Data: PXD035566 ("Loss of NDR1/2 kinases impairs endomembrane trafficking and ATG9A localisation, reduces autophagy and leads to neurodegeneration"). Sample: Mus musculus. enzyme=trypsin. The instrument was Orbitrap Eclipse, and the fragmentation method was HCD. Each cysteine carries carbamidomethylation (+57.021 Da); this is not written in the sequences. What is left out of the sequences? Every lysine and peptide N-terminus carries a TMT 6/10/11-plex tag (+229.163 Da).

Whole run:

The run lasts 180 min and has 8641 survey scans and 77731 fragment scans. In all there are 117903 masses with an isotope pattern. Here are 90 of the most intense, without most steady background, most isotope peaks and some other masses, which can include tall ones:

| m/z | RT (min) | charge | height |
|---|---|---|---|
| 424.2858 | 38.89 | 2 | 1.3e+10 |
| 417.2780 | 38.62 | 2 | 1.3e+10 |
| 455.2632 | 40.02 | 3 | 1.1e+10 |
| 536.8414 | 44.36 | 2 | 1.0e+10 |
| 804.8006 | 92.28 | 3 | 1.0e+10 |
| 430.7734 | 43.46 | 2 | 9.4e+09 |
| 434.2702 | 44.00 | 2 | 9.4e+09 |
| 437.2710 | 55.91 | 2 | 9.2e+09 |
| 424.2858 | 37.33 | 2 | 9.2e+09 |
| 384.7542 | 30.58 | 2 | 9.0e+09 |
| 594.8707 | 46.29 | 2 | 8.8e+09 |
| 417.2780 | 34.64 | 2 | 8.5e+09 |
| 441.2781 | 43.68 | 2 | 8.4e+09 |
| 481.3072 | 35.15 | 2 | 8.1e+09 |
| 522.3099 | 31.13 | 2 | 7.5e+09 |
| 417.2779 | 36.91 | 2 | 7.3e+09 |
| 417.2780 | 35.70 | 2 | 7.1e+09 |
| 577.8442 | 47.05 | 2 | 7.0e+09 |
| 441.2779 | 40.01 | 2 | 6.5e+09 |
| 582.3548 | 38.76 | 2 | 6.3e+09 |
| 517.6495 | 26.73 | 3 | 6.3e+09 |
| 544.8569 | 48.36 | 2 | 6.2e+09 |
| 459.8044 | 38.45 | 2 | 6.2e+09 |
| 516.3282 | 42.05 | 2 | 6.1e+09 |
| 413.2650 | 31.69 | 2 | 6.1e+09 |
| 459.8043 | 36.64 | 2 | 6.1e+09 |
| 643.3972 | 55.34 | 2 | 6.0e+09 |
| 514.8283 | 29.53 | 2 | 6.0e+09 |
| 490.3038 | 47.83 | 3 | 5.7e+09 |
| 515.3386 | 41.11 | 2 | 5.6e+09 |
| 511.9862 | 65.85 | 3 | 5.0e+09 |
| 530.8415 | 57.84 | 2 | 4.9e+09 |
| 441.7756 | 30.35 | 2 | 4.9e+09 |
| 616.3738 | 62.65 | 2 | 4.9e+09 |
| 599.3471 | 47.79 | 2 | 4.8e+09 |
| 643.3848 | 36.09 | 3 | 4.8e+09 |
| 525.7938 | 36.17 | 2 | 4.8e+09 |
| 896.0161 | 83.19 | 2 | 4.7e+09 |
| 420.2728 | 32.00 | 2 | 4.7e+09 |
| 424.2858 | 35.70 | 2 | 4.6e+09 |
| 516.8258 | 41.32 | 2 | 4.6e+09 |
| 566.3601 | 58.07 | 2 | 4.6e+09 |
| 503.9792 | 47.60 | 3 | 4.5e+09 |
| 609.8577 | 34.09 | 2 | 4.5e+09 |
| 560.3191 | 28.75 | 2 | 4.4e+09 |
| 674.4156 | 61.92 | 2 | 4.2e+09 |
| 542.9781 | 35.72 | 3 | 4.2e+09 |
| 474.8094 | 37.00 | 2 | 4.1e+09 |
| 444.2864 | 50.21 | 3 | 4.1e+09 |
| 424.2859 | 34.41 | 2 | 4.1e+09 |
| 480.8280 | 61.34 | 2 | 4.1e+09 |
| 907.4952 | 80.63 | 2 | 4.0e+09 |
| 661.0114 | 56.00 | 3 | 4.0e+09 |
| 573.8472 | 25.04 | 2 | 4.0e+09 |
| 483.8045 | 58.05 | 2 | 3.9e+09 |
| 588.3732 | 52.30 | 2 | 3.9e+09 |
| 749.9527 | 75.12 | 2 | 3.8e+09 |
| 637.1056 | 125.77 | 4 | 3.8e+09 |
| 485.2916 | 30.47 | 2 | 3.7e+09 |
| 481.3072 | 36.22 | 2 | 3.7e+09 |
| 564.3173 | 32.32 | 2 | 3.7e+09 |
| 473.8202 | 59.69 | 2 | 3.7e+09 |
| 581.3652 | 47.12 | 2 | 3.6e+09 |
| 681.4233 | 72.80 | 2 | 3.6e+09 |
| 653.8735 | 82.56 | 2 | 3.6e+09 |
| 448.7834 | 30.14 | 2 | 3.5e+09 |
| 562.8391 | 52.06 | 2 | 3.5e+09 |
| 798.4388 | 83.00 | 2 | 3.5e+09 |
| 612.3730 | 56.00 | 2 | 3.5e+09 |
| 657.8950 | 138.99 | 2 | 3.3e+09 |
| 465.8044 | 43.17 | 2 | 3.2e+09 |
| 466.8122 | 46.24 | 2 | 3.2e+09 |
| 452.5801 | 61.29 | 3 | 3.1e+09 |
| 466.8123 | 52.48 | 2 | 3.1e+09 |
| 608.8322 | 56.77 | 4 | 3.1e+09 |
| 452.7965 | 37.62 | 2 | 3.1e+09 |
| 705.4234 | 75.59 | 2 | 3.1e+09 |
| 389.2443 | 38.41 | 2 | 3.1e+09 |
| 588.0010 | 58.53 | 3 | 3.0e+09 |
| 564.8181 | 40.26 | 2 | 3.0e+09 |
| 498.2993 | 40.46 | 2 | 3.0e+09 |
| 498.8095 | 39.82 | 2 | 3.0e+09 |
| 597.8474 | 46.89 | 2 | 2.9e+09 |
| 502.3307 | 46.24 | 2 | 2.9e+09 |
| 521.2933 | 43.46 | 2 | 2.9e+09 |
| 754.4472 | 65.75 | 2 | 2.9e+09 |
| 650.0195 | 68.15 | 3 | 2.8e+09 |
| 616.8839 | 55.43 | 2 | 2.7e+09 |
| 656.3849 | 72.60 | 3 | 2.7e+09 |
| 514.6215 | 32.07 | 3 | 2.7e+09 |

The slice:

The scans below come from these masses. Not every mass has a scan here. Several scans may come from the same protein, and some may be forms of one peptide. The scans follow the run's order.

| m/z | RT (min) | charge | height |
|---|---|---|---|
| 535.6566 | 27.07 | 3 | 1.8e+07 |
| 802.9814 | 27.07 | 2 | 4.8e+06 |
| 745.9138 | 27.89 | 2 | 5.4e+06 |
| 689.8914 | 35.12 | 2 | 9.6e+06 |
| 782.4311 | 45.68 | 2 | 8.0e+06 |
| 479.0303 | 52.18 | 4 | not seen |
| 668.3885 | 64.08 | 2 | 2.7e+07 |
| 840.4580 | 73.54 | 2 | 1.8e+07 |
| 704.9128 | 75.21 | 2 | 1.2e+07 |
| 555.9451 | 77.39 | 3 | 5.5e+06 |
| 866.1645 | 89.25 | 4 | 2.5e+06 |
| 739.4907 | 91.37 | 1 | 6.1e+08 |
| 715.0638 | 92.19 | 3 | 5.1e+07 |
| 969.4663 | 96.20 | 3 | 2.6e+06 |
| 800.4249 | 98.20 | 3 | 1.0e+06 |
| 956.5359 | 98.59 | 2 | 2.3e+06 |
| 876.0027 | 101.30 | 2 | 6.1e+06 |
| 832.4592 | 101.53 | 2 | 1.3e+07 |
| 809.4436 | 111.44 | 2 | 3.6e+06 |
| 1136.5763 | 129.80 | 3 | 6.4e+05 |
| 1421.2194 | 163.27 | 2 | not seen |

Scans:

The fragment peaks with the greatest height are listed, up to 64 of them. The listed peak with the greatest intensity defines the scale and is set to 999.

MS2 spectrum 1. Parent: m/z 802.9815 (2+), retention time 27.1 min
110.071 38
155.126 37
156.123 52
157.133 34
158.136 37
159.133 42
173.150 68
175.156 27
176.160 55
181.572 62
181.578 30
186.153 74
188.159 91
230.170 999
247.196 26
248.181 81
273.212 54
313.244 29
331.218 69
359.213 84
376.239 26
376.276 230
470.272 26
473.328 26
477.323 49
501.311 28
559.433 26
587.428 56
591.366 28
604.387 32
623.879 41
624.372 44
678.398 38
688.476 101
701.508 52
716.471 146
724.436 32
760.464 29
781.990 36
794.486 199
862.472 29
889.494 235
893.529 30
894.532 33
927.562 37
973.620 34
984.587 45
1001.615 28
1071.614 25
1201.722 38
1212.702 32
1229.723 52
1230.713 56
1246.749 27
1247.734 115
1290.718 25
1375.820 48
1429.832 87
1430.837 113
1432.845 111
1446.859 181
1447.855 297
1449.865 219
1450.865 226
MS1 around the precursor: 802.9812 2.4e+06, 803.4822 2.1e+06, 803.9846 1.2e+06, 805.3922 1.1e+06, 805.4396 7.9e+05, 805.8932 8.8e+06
Labelled peaks: 376.276 y1 +K, 477.323 y2 +T, 591.366 y4 +GG, 678.398 y5 +S, 889.494 y7 +PN, 1246.749 y8 +K, 623.879 y8++, 359.213 b1 +E, 716.471 b2 +K, 927.562 b4 +PN, 1071.614 b6 +SG, 1229.723 y8-NH3, 331.218 a1, 688.476 a2, 230.170 whole tag
Peptide candidates:
1. EKPNSGGTK: 99%

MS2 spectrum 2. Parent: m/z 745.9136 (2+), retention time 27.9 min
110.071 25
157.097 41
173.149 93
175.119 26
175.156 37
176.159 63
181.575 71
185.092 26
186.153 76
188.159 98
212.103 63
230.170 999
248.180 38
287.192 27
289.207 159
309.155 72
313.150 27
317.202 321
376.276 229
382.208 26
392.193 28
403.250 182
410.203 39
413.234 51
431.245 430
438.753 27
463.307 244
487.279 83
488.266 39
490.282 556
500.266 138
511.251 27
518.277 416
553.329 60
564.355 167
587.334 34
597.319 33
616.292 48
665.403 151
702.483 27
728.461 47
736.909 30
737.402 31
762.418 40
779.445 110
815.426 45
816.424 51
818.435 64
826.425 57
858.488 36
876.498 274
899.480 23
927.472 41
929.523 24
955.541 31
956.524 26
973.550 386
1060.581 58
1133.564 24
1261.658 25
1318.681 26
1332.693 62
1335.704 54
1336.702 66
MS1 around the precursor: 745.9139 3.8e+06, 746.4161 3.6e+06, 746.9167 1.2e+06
Labelled peaks: 376.276 y1 +K, 463.307 y2 +S, 564.355 y3 +T, 665.403 y4 +T, 779.445 y5 +N, 876.498 y6 +P, 438.753 y6++, 973.550 y7 +P, 487.279 y7++, 1060.581 y8 +S, 317.202 b1 +S, 431.245 b2 +N, 518.277 b3 +S, 826.425 b6 +PPN, 927.472 b7 +T, 762.418 y5-NH3, 858.488 y6-H2O, 955.541 y7-H2O, 956.524 y7-NH3, 413.234 b2-H2O, 500.266 b3-H2O, 597.319 b4-H2O, 289.207 a1, 403.250 a2, 490.282 a3, 899.480 a7, 736.909 precursor-H2O++, 737.402 precursor-NH3++, 157.097 internal SP-CO, 185.092 internal SP, 212.103 internal PN, 309.155 internal PPN, 313.150 internal PNT, 410.203 internal PPNT, 511.251 internal PPNTT, 230.170 whole tag
Peptide candidates:
1. SNSPPNTTSK: 99%

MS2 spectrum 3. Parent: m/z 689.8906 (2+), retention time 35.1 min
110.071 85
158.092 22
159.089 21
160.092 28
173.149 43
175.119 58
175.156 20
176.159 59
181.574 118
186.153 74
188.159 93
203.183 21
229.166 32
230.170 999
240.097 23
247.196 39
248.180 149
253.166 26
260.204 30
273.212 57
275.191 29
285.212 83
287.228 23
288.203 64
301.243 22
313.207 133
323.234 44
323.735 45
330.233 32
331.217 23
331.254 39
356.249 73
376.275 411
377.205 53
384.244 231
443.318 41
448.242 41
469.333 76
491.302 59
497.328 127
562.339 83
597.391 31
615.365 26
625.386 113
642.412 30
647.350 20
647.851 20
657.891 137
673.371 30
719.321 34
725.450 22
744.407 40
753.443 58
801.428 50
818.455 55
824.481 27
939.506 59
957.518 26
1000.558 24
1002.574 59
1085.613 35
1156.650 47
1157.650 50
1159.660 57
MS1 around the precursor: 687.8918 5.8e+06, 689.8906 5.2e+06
Labelled peaks: 376.275 y1 +K, 491.302 y2 +D, 562.339 y3 +A, 818.455 y5 +QQ, 1002.574 y7 +AI, 377.205 b1 +M[+15.9949], 448.242 b2 +A, 673.371 y4-NH3, 801.428 y5-NH3, 384.244 b2-CH4SO, 497.328 b3-CH4SO, 625.386 b4-CH4SO, 753.443 b5-CH4SO, 824.481 b6-CH4SO, 939.506 b7-CH4SO, 657.891 precursor-CH4SO++, 230.170 whole tag
Peptide candidates:
1. M[+15.9949]AIQQADK: 99%

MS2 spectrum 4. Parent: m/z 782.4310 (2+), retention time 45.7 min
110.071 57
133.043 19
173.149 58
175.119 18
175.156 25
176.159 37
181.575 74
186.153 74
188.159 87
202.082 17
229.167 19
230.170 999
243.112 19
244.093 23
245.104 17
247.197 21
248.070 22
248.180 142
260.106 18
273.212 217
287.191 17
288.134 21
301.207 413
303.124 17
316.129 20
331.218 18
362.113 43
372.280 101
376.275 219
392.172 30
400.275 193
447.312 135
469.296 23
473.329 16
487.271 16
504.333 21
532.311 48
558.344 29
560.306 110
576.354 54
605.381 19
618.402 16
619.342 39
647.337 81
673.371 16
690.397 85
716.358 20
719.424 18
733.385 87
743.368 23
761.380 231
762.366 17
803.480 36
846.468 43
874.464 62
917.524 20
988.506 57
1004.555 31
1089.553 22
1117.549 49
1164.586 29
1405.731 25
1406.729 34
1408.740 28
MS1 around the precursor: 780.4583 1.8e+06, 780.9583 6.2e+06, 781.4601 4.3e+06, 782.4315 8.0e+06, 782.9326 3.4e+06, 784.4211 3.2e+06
Labelled peaks: 376.275 y1 +K, 447.312 y2 +A, 576.354 y3 +E, 690.397 y4 +N, 803.480 y5 +I, 917.524 y6 +N, 1004.555 y7 +S, 1164.586 y8 +C, 301.207 b1 +A, 400.275 b2 +V, 560.306 b3 +C, 647.337 b4 +S, 761.380 b5 +N, 874.464 b6 +I, 988.506 b7 +N, 1117.549 b8 +E, 558.344 y3-H2O, 673.371 y4-NH3, 743.368 b5-H2O, 273.212 a1, 372.280 a2, 532.311 a3, 619.342 a4, 733.385 a5, 846.468 a6, 1089.553 a8, 202.082 internal SN, 244.093 internal NE, 248.070 internal CS, 260.106 internal VC, 362.113 internal CSN, 133.043 imm. C(cam), 230.170 whole tag
Peptide candidates:
1. AVCSNINEAK: 99%

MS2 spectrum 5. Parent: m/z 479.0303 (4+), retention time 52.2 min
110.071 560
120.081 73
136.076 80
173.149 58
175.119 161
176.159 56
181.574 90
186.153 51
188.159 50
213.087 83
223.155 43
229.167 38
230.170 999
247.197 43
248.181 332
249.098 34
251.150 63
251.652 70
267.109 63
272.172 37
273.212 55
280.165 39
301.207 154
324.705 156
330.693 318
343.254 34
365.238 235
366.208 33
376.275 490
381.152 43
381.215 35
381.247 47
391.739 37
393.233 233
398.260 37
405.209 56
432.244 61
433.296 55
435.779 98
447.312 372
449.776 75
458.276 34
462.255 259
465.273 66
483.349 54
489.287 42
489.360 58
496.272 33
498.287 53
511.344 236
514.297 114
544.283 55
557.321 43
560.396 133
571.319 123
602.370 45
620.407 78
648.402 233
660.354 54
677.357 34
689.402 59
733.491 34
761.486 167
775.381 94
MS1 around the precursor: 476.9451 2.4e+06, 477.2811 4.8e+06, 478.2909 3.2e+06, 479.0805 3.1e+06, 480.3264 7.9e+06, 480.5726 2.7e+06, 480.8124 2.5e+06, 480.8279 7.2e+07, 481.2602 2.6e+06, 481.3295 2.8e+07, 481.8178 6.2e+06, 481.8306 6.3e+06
Labelled peaks: 376.275 y1 +K, 447.312 y2 +A, 560.396 y3 +L, 301.207 b1 +A, 398.260 b2 +P, 511.344 b3 +L, 648.402 b4 +H, 324.705 b4++, 761.486 b5 +L, 381.247 b5++, 449.776 b6++ +H, 514.297 b7++ +E, 571.319 b8++ +N, 381.215 b8+++, 677.357 b10++ +PD, 273.212 a1, 483.349 a3, 620.407 a4, 733.491 a5, 381.152 internal HEN, 110.071 imm. H, 230.170 whole tag
Peptide candidates:
1. APLHLHENPDLAK: 99%

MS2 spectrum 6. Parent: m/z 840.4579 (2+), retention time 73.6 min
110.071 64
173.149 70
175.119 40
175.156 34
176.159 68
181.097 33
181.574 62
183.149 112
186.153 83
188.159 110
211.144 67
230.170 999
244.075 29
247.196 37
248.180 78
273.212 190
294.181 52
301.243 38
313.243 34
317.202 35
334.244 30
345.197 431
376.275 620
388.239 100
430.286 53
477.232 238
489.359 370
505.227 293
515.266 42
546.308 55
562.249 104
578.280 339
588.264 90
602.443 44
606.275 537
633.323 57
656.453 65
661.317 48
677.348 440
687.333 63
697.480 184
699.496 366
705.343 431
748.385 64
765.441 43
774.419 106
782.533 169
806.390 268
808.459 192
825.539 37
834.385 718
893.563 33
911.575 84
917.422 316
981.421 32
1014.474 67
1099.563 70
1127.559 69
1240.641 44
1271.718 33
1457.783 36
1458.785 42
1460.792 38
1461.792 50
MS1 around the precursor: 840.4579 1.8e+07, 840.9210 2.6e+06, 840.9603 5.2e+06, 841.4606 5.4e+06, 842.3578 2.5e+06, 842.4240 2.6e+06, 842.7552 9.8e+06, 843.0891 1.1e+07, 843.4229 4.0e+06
Labelled peaks: 376.275 y1 +K, 489.359 y2 +L, 602.443 y3 +I, 699.496 y4 +P, 345.197 b1 +D, 505.227 b2 +C, 606.275 b3 +T, 705.343 b4 +V, 834.385 b5 +E, 981.421 b6 +M[+15.9949], 782.533 y5-CH4SO, 911.575 y6-CH4SO, 1271.718 y9-CH4SO, 588.264 b3-H2O, 687.333 b4-H2O, 917.422 b6-CH4SO, 1014.474 b7-CH4SO, 1127.559 b8-CH4SO, 1240.641 b9-CH4SO, 317.202 a1, 477.232 a2, 578.280 a3, 677.348 a4, 806.390 a5, 808.459 precursor-CH4SO++, 183.149 internal PI-CO, 211.144 internal PI, 230.170 whole tag
Peptide candidates:
1. DCTVEM[+15.9949]PILK: 99%

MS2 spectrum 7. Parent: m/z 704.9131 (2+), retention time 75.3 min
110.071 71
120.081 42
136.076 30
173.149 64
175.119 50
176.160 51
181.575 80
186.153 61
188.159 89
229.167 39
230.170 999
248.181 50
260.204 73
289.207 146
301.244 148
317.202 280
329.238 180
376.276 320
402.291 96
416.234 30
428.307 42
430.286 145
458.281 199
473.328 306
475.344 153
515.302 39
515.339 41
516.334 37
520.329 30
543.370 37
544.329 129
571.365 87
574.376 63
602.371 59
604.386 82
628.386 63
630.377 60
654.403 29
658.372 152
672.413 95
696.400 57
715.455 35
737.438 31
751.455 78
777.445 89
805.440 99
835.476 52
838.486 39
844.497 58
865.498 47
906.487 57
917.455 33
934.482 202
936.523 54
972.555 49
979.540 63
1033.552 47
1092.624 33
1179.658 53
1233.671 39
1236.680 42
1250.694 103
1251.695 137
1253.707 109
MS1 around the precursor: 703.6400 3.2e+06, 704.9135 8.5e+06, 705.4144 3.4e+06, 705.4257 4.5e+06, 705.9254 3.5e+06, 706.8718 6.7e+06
Labelled peaks: 376.276 y1 +K, 475.344 y2 +V, 604.386 y3 +E, 751.455 y4 +F, 865.498 y5 +N, 979.540 y6 +N, 1092.624 y7 +I, 317.202 b1 +S, 430.286 b2 +I, 544.329 b3 +N, 658.372 b4 +N, 805.440 b5 +F, 934.482 b6 +E, 1033.552 b7 +V, 917.455 b6-NH3, 289.207 a1, 402.291 a2, 516.334 a3, 630.377 a4, 777.445 a5, 906.487 a6, 696.400 precursor-NH3++, 120.081 imm. F, 230.170 whole tag
Peptide candidates:
1. SINNFEVK: 99%

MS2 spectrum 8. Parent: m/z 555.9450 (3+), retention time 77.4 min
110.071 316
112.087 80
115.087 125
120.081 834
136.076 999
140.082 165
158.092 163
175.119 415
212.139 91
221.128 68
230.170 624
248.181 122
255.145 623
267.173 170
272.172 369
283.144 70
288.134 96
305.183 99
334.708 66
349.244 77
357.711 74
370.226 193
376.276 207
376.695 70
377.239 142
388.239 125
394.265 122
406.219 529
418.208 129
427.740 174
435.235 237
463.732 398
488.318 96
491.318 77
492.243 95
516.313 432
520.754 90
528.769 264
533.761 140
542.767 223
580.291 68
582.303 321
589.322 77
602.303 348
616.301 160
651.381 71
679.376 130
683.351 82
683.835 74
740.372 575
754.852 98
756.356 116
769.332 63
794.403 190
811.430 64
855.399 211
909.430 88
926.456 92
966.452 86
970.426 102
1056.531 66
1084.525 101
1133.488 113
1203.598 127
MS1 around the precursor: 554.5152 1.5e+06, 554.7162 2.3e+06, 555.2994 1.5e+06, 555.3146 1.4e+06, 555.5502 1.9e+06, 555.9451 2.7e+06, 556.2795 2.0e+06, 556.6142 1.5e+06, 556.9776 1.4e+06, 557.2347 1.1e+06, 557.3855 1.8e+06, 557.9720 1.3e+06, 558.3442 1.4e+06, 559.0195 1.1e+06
Labelled peaks: 175.119 y1 +R, 272.172 y2 +P, 435.235 y3 +Y, 582.303 y4 +F, 683.351 y5 +T, 740.372 y6 +G, 855.399 y7 +D, 970.426 y8 +D, 1133.488 y9 +Y, 377.239 b1 +F, 267.173 b2++ +R, 811.430 b4 +YD, 406.219 b4++, 926.456 b5 +D, 463.732 b5++, 492.243 b6++ +G, 1084.525 b7 +T, 542.767 b7++, 616.301 b8++ +F, 158.092 y1-NH3, 255.145 y2-NH3, 418.208 y3-NH3, 283.144 y4-NH3++, 516.313 b2-NH3, 679.376 b3-NH3, 794.403 b4-NH3, 909.430 b5-NH3, 966.452 b6-NH3, 533.761 b7-H2O++, 349.244 a1, 1056.531 a7, 112.087 imm. R-NH3, 120.081 imm. F, 136.076 imm. Y, 230.170 whole tag
Peptide candidates:
1. FRYDDGTFYPR: 99%

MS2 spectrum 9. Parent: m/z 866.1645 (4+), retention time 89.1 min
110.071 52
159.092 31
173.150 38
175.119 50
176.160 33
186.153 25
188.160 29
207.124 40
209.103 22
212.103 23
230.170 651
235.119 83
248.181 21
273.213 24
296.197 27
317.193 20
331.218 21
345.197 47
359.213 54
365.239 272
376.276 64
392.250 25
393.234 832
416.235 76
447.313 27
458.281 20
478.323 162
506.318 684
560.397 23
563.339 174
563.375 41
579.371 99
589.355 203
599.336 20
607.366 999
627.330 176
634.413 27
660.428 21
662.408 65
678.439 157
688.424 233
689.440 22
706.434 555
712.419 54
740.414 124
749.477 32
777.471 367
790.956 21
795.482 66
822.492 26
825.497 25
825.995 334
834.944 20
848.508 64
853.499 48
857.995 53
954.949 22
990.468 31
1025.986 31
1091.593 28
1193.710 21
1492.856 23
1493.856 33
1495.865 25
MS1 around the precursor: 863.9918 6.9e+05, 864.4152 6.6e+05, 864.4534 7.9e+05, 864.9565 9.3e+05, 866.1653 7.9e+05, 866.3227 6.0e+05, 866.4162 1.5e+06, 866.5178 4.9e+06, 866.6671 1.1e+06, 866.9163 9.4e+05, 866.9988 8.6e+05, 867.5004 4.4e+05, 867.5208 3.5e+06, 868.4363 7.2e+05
Labelled peaks: 175.119 y1 +R, 317.193 y3 +AA, 345.197 b1 +D, 416.235 b2 +A, 627.330 b4 +PN, 740.414 b5 +L, 853.499 b6 +I, 599.336 a4, 712.419 a5, 110.071 imm. H, 159.092 imm. W, 230.170 whole tag
Peptide candidates:
1. DAPNLICTPHAAWYSEQASIEM[+15.9949]REEAAR: 90%

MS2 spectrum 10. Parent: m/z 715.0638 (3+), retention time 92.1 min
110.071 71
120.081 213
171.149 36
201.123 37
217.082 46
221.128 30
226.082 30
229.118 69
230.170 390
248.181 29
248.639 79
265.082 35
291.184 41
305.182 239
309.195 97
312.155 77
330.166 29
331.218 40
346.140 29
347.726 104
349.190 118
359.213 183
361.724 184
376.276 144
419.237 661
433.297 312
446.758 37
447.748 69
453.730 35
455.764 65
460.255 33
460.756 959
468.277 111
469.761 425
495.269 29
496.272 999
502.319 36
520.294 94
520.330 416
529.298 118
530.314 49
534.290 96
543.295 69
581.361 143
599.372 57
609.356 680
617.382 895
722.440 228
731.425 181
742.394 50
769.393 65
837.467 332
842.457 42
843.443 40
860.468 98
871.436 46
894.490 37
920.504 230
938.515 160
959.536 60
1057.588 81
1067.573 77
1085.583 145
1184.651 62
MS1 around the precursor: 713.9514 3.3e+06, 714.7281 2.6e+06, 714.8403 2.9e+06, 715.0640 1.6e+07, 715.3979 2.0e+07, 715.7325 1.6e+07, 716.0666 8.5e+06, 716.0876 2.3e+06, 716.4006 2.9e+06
Labelled peaks: 376.276 y1 +K, 433.297 y2 +G, 520.330 y3 +S, 617.382 y4 +P, 309.195 y4++, 731.425 y5 +N, 860.468 y6 +E, 959.536 y7 +V, 359.213 b1 +E, 496.272 b2 +H, 248.639 b2++, 609.356 b3 +I, 305.182 b3++, 722.440 b4 +I, 361.724 b4++, 837.467 b5 +D, 419.237 b5++, 938.515 b6 +T, 469.761 b6++, 1085.583 b7 +F, 543.295 b7++, 1184.651 b8 +V, 502.319 y3-H2O, 599.372 y4-H2O, 842.457 y6-H2O, 843.443 y6-NH3, 920.504 b6-H2O, 460.756 b6-H2O++, 1067.573 b7-H2O, 534.290 b7-H2O++, 331.218 a1, 468.277 a2, 581.361 a3, 1057.588 a7, 201.123 internal ID-CO, 217.082 internal DT, 229.118 internal ID, 312.155 internal IDT-H2O, 330.166 internal IDT, 110.071 imm. H, 120.081 imm. F, 230.170 whole tag
Peptide candidates:
1. EHIIDTFVVENPSGK: 99%

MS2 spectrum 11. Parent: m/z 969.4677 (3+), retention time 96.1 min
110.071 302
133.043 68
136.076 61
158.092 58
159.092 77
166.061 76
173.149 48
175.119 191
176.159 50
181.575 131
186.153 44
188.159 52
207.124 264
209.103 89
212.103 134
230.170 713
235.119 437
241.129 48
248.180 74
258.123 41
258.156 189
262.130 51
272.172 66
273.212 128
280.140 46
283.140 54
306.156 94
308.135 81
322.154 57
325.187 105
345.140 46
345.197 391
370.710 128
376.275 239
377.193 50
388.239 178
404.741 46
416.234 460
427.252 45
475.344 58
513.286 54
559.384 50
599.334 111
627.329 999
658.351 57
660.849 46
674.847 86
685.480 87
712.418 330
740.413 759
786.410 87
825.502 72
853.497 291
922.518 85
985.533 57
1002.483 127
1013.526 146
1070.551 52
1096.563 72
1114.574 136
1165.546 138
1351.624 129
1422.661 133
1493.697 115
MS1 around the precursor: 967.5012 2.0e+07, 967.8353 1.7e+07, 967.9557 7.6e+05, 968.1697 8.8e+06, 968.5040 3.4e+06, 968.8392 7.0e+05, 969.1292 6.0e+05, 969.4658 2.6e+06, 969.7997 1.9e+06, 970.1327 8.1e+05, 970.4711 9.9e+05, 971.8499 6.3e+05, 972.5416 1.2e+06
Labelled peaks: 175.119 y1 +R, 322.154 y2 +M[+15.9949], 345.197 b1 +D, 416.234 b2 +A, 513.286 b3 +P, 627.329 b4 +N, 740.413 b5 +L, 853.497 b6 +I, 1013.526 b7 +C, 1114.574 b8 +T, 674.847 b10++ +PH, 158.092 y1-NH3, 258.156 y2-CH4SO, 658.351 y6-CH4SO, 786.410 y7-CH4SO, 1002.483 y9-CH4SO, 1165.546 y10-CH4SO, 1351.624 y11-CH4SO, 1422.661 y12-CH4SO, 1493.697 y13-CH4SO, 1096.563 b8-H2O, 388.239 a2, 599.334 a4, 712.418 a5, 825.502 a6, 985.533 a7, 207.124 internal PH-CO, 209.103 internal HA, 212.103 internal PN, 235.119 internal PH, 258.123 internal AW, 280.140 internal HAA, 283.140 internal APN, 306.156 internal PHA, 325.187 internal PNL, 345.140 internal SEQ, 377.193 internal PHAA, 110.071 imm. H, 133.043 imm. C(cam), 136.076 imm. Y, 159.092 imm. W, 230.170 whole tag
Peptide candidates:
1. DAPNLICTPHAAWYSEQASIEM[+15.9949]R at M+1: 80%
2. DAPNLICTPHAAW[+15.9949]YSEQASIEMR at M+1: 20%

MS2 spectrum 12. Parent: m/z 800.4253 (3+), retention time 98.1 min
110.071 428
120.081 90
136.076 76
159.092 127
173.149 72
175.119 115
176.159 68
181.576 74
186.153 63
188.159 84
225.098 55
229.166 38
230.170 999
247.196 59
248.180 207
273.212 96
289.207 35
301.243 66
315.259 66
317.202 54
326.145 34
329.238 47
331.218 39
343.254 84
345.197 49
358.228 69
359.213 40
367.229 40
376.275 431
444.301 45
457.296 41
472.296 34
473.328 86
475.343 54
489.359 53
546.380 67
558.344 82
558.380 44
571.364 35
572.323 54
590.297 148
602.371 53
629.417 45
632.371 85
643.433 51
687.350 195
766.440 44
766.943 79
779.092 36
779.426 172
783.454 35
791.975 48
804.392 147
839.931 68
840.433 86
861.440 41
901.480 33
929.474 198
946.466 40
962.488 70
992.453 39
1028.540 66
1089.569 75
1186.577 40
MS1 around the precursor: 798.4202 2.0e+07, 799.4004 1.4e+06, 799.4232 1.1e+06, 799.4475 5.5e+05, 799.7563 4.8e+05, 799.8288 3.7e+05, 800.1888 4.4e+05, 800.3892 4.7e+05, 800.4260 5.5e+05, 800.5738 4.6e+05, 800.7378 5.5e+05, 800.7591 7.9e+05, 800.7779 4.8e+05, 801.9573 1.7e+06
Labelled peaks: 376.275 y1 +K, 489.359 y2 +L, 546.380 y3 +G, 317.202 b1 +S, 590.297 b4 +GTD, 804.392 b6 +VD, 946.466 b8 +AA, 629.417 y4-CH4SO, 289.207 a1, 779.092 precursor-CH4SO+++, 120.081 imm. F, 230.170 whole tag
Peptide candidates:
1. SGTDVDAANLRETFM[+15.9949]GLK: 90%

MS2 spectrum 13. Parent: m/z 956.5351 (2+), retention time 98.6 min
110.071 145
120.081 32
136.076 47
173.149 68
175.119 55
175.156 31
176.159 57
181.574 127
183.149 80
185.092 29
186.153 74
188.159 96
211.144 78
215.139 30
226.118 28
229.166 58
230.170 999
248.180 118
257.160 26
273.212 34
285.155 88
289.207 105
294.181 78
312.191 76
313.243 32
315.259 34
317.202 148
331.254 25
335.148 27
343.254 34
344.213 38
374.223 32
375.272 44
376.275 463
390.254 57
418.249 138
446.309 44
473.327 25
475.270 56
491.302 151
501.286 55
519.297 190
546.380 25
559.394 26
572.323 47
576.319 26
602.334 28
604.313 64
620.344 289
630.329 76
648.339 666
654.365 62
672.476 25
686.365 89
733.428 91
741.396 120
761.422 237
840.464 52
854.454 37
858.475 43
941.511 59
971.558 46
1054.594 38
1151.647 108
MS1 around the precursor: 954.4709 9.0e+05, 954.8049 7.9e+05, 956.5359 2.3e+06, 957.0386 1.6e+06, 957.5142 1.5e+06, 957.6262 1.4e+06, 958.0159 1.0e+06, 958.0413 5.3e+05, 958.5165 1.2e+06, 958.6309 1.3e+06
Labelled peaks: 376.275 y1 +K, 491.302 y2 +D, 654.365 y3 +Y, 741.396 y4 +S, 840.464 y5 +V, 941.511 y6 +T, 1054.594 y7 +L, 1151.647 y8 +P, 317.202 b1 +S, 418.249 b2 +T, 519.297 b3 +T, 648.339 b4 +E, 761.422 b5 +L, 858.475 b6 +P, 971.558 b7 +L, 501.286 b3-H2O, 630.329 b4-H2O, 289.207 a1, 390.254 a2, 620.344 a4, 733.428 a5, 183.149 internal LP-CO, 211.144 internal LP, 215.139 internal LT, 294.181 internal PLT-H2O, 312.191 internal PLT, 136.076 imm. Y, 230.170 whole tag
Peptide candidates:
1. STTELPLTVSYDK: 99%

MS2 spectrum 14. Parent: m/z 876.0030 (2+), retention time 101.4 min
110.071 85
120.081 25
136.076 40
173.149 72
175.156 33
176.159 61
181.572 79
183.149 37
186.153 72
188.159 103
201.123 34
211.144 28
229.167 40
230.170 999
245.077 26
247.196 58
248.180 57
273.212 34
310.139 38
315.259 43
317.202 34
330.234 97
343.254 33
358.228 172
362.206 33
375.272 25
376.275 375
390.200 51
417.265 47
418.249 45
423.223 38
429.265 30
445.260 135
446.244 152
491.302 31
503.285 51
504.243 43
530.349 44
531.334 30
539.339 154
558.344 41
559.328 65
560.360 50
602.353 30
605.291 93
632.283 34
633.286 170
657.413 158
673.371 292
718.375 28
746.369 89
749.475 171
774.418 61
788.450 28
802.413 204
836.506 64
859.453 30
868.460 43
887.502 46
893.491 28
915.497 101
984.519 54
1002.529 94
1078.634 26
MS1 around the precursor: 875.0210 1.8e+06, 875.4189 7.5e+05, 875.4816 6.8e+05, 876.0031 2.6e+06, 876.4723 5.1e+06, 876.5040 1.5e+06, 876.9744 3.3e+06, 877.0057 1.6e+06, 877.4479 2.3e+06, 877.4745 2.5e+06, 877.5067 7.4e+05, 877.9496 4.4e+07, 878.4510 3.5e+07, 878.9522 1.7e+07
Labelled peaks: 376.275 y1 +K, 539.339 y2 +Y, 749.475 y4 +PI, 836.506 y5 +S, 1078.634 y7 +EL, 358.228 b1 +Q, 445.260 b2 +S, 558.344 b3 +L, 673.371 b4 +D, 802.413 b5 +E, 915.497 b6 +L, 1002.529 b7 +S, 984.519 b7-H2O, 330.234 a1, 417.265 a2, 530.349 a3, 774.418 a5, 887.502 a6, 136.076 imm. Y, 230.170 whole tag
Peptide candidates:
1. QSLDELSPIYK: 99%

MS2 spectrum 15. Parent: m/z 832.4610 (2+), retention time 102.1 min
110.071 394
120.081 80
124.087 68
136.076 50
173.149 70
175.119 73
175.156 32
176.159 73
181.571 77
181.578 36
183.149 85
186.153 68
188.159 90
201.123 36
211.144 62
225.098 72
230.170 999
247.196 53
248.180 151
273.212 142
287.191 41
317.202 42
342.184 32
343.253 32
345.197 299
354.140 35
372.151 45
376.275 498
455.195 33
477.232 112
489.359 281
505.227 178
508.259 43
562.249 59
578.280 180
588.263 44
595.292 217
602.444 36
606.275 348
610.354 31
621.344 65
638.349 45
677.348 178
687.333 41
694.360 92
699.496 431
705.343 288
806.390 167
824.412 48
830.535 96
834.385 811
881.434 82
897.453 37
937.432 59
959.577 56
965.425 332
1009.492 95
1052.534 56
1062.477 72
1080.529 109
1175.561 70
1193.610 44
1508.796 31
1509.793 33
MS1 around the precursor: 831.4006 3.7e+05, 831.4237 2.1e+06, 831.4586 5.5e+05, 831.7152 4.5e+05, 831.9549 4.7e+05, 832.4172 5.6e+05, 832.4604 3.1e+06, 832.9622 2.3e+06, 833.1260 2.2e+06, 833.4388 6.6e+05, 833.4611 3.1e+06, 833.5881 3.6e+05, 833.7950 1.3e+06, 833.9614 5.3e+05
Compared with scan 6, the neutral mass is about 15.99 Da lighter. The peaks in common include that scan's b2, b3, b4, b5, y1, y2, y3 and y4. Shifted by that mass: scan 6's b6 to 965.425.
Labelled peaks: 376.275 y1 +K, 489.359 y2 +L, 602.444 y3 +I, 699.496 y4 +P, 830.535 y5 +M, 959.577 y6 +E, 345.197 b1 +D, 505.227 b2 +C, 606.275 b3 +T, 705.343 b4 +V, 834.385 b5 +E, 965.425 b6 +M, 1062.477 b7 +P, 1175.561 b8 +I, 588.263 b3-H2O, 687.333 b4-H2O, 317.202 a1, 477.232 a2, 578.280 a3, 677.348 a4, 806.390 a5, 937.432 a6, 183.149 internal PI-CO, 201.123 internal TV, 211.144 internal PI, 342.184 internal MPI, 230.170 whole tag
Peptide candidates:
1. DCTVEMPILK: 99%

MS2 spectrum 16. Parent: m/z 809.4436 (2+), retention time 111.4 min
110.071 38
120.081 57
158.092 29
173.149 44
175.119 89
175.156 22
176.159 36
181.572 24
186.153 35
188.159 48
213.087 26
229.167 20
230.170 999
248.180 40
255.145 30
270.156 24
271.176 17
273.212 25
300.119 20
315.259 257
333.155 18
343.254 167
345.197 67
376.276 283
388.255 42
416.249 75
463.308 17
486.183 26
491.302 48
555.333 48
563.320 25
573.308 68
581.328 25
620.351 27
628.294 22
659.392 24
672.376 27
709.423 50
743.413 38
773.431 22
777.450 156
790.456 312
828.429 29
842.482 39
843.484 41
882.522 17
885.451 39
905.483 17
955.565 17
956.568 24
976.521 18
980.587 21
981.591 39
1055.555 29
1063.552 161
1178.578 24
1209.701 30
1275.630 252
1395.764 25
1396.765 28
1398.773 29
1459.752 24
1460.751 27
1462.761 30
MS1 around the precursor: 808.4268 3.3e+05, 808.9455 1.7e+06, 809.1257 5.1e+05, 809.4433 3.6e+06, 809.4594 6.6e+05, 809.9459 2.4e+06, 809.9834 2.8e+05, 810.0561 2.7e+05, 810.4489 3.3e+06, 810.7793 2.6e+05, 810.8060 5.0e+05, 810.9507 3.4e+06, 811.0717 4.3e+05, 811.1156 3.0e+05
Labelled peaks: 175.119 y1 +R, 620.351 y5, 790.456 y7 +GL, 905.483 y8 +D, 976.521 y9 +A, 1063.552 y10 +S, 1178.578 y11 +D, 1275.630 y12 +P, 343.254 b1 +I, 555.333 b3 +PD, 828.429 b6 +SAD, 885.451 b7 +G, 1055.555 b9 +LG, 158.092 y1-NH3, 271.176 y2-NH3, 773.431 y7-NH3, 315.259 a1, 300.119 internal PDS, 333.155 internal GFQ, 486.183 internal PDSAD, 120.081 imm. F, 230.170 whole tag
Peptide candidates:
1. IPDSADGLGFQIR: 99%
Probably mixed in: DLDVAVLVGSM[+15.9949]PR/2 at m/z 808.95, with 573.308 b3, 672.376 b4, 743.413 b5, 842.482 b6, 955.565 b7

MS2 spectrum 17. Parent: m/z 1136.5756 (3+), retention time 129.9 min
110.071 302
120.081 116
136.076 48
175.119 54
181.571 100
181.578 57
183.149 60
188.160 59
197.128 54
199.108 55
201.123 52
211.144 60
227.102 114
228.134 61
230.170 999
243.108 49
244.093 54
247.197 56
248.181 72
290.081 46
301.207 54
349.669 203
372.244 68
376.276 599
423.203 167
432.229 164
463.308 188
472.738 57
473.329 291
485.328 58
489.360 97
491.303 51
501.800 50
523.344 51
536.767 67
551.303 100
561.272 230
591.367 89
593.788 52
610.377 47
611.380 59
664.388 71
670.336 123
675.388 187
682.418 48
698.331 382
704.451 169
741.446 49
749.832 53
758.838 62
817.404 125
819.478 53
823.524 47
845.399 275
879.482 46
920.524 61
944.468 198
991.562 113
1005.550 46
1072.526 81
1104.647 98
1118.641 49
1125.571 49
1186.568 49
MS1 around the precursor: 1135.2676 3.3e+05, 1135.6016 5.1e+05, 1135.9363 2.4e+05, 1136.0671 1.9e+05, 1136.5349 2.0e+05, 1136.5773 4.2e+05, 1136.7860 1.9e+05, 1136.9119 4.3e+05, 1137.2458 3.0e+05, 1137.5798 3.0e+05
Labelled peaks: 376.276 y1 +K, 463.308 y2 +S, 591.367 y3 +Q, 704.451 y4 +L, 819.478 y5 +D, 920.524 y6 +T, 991.562 y7 +A, 1104.647 y8 +I, 432.229 b2 +SD, 561.272 b3 +E, 698.331 b4 +H, 349.669 b4++, 845.399 b5 +F, 423.203 b5++, 944.468 b6 +V, 472.738 b6++, 1072.526 b7 +Q, 536.767 b7++, 1186.568 b8 +N, 593.788 b8++, 758.838 b11-H2O++, 670.336 a4, 817.404 a5, 201.123 internal SL, 228.134 internal VQ, 243.108 internal QN, 244.093 internal NE, 110.071 imm. H, 120.081 imm. F, 230.170 whole tag
Peptide candidates:
1. SDEHFVQNCTSLNSLNEVIATDLQSK: 99%

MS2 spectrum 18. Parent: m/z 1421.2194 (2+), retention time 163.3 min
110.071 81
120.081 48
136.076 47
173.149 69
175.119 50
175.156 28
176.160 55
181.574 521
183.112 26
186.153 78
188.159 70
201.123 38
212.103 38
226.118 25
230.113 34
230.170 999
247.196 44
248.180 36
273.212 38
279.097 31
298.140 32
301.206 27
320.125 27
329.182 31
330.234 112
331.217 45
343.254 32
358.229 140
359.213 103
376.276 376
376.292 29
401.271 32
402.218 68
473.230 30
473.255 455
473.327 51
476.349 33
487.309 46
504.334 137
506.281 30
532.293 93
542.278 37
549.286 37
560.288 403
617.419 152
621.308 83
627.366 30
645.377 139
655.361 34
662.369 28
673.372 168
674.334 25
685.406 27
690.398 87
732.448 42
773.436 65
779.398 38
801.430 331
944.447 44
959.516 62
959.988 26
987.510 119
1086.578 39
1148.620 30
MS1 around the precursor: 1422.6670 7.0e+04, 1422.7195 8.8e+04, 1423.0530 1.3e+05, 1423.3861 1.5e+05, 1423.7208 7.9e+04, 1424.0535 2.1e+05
Labelled peaks: 376.276 y1 +K, 504.334 y2 +Q, 617.419 y3 +I, 732.448 y4 +D, 358.229 b1 +Q, 473.255 b2 +D, 560.288 b3 +S, 673.372 b4 +I, 801.430 b5 +Q, 987.510 b6 +W, 1086.578 b7 +V, 487.309 y2-NH3, 542.278 b3-H2O, 655.361 b4-H2O, 330.234 a1, 532.293 a3, 645.377 a4, 773.436 a5, 959.516 a6, 183.112 internal SI-H2O, 201.123 internal SI, 279.097 internal YD, 329.182 internal SIQ, 136.076 imm. Y, 230.170 whole tag
Peptide candidates:
1. QDSIQWVYDSLESAQEDIQK at M+1: 99%

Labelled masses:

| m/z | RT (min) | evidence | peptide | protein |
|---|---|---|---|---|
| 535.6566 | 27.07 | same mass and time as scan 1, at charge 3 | EKPNSGGTK | Nmt2 |
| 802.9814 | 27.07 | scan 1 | EKPNSGGTK | Nmt2 |
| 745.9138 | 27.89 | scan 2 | SNSPPNTTSK | Prex2 |
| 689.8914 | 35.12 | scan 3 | M[+15.9949]AIQQADK | Naa25 |
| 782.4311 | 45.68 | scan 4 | AVCSNINEAK | Prex2 |
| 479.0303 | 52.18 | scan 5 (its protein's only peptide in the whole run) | APLHLHENPDLAK | Nckap1l (rests on one peptide) |
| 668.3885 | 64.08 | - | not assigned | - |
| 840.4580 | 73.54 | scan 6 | DCTVEM[+15.9949]PILK | Ctbp1 (or a close relative) |
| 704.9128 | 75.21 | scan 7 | SINNFEVK | Casp3 |
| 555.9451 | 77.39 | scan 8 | FRYDDGTFYPR | Prex2 |
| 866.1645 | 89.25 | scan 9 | DAPNLICTPHAAWYSEQASIEM[+15.9949]REEAAR | Ctbp1 |
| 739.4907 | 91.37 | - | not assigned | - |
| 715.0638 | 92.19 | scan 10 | EHIIDTFVVENPSGK | Nmt2 |
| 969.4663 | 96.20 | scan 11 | DAPNLICTPHAAWYSEQASIEM[+15.9949]R at M+1 (site uncertain) | Ctbp1 |
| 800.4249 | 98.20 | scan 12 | SGTDVDAANLRETFM[+15.9949]GLK | Casp3 |
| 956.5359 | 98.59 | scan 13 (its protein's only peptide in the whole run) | STTELPLTVSYDK | Clptm1l (rests on one peptide) |
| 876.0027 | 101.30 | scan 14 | QSLDELSPIYK | Diras1 |
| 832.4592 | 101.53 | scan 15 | DCTVEMPILK | Ctbp1 (or a close relative) |
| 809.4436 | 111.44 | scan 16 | IPDSADGLGFQIR | Prex2 |
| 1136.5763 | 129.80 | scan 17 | SDEHFVQNCTSLNSLNEVIATDLQSK | Prex2 |
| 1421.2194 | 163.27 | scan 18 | QDSIQWVYDSLESAQEDIQK at M+1 | Prex2 |

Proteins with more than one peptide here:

- Scans 1 and 10: 2 peptides of Glycylpeptide N-tetradecanoyltransferase 2 (Nmt2, O70311). These scans cover residues 57-65 and 412-426 of its 529 residues.
- Scans 2, 4, 8, 16, 17 and 18: 6 peptides of Phosphatidylinositol 3,4,5-trisphosphate-dependent Rac exchanger 2 protein (Prex2, Q3LAC4). These scans cover residues 198-207, 454-464, 672-684, 743-762, 851-876 and 1448-1457 of its 1598 residues.
- Scans 6, 9, 11 and 15: 3 peptides of C-terminal-binding protein 1 (Ctbp1, O88712). These scans cover residues 37-46 and 306-333 of its 441 residues. 1 of the peptides could also come from a close relative.
- Scans 7 and 12: 2 peptides of Caspase-3 (Casp3, P70677). These scans cover residues 12-19 and 65-82 of its 277 residues.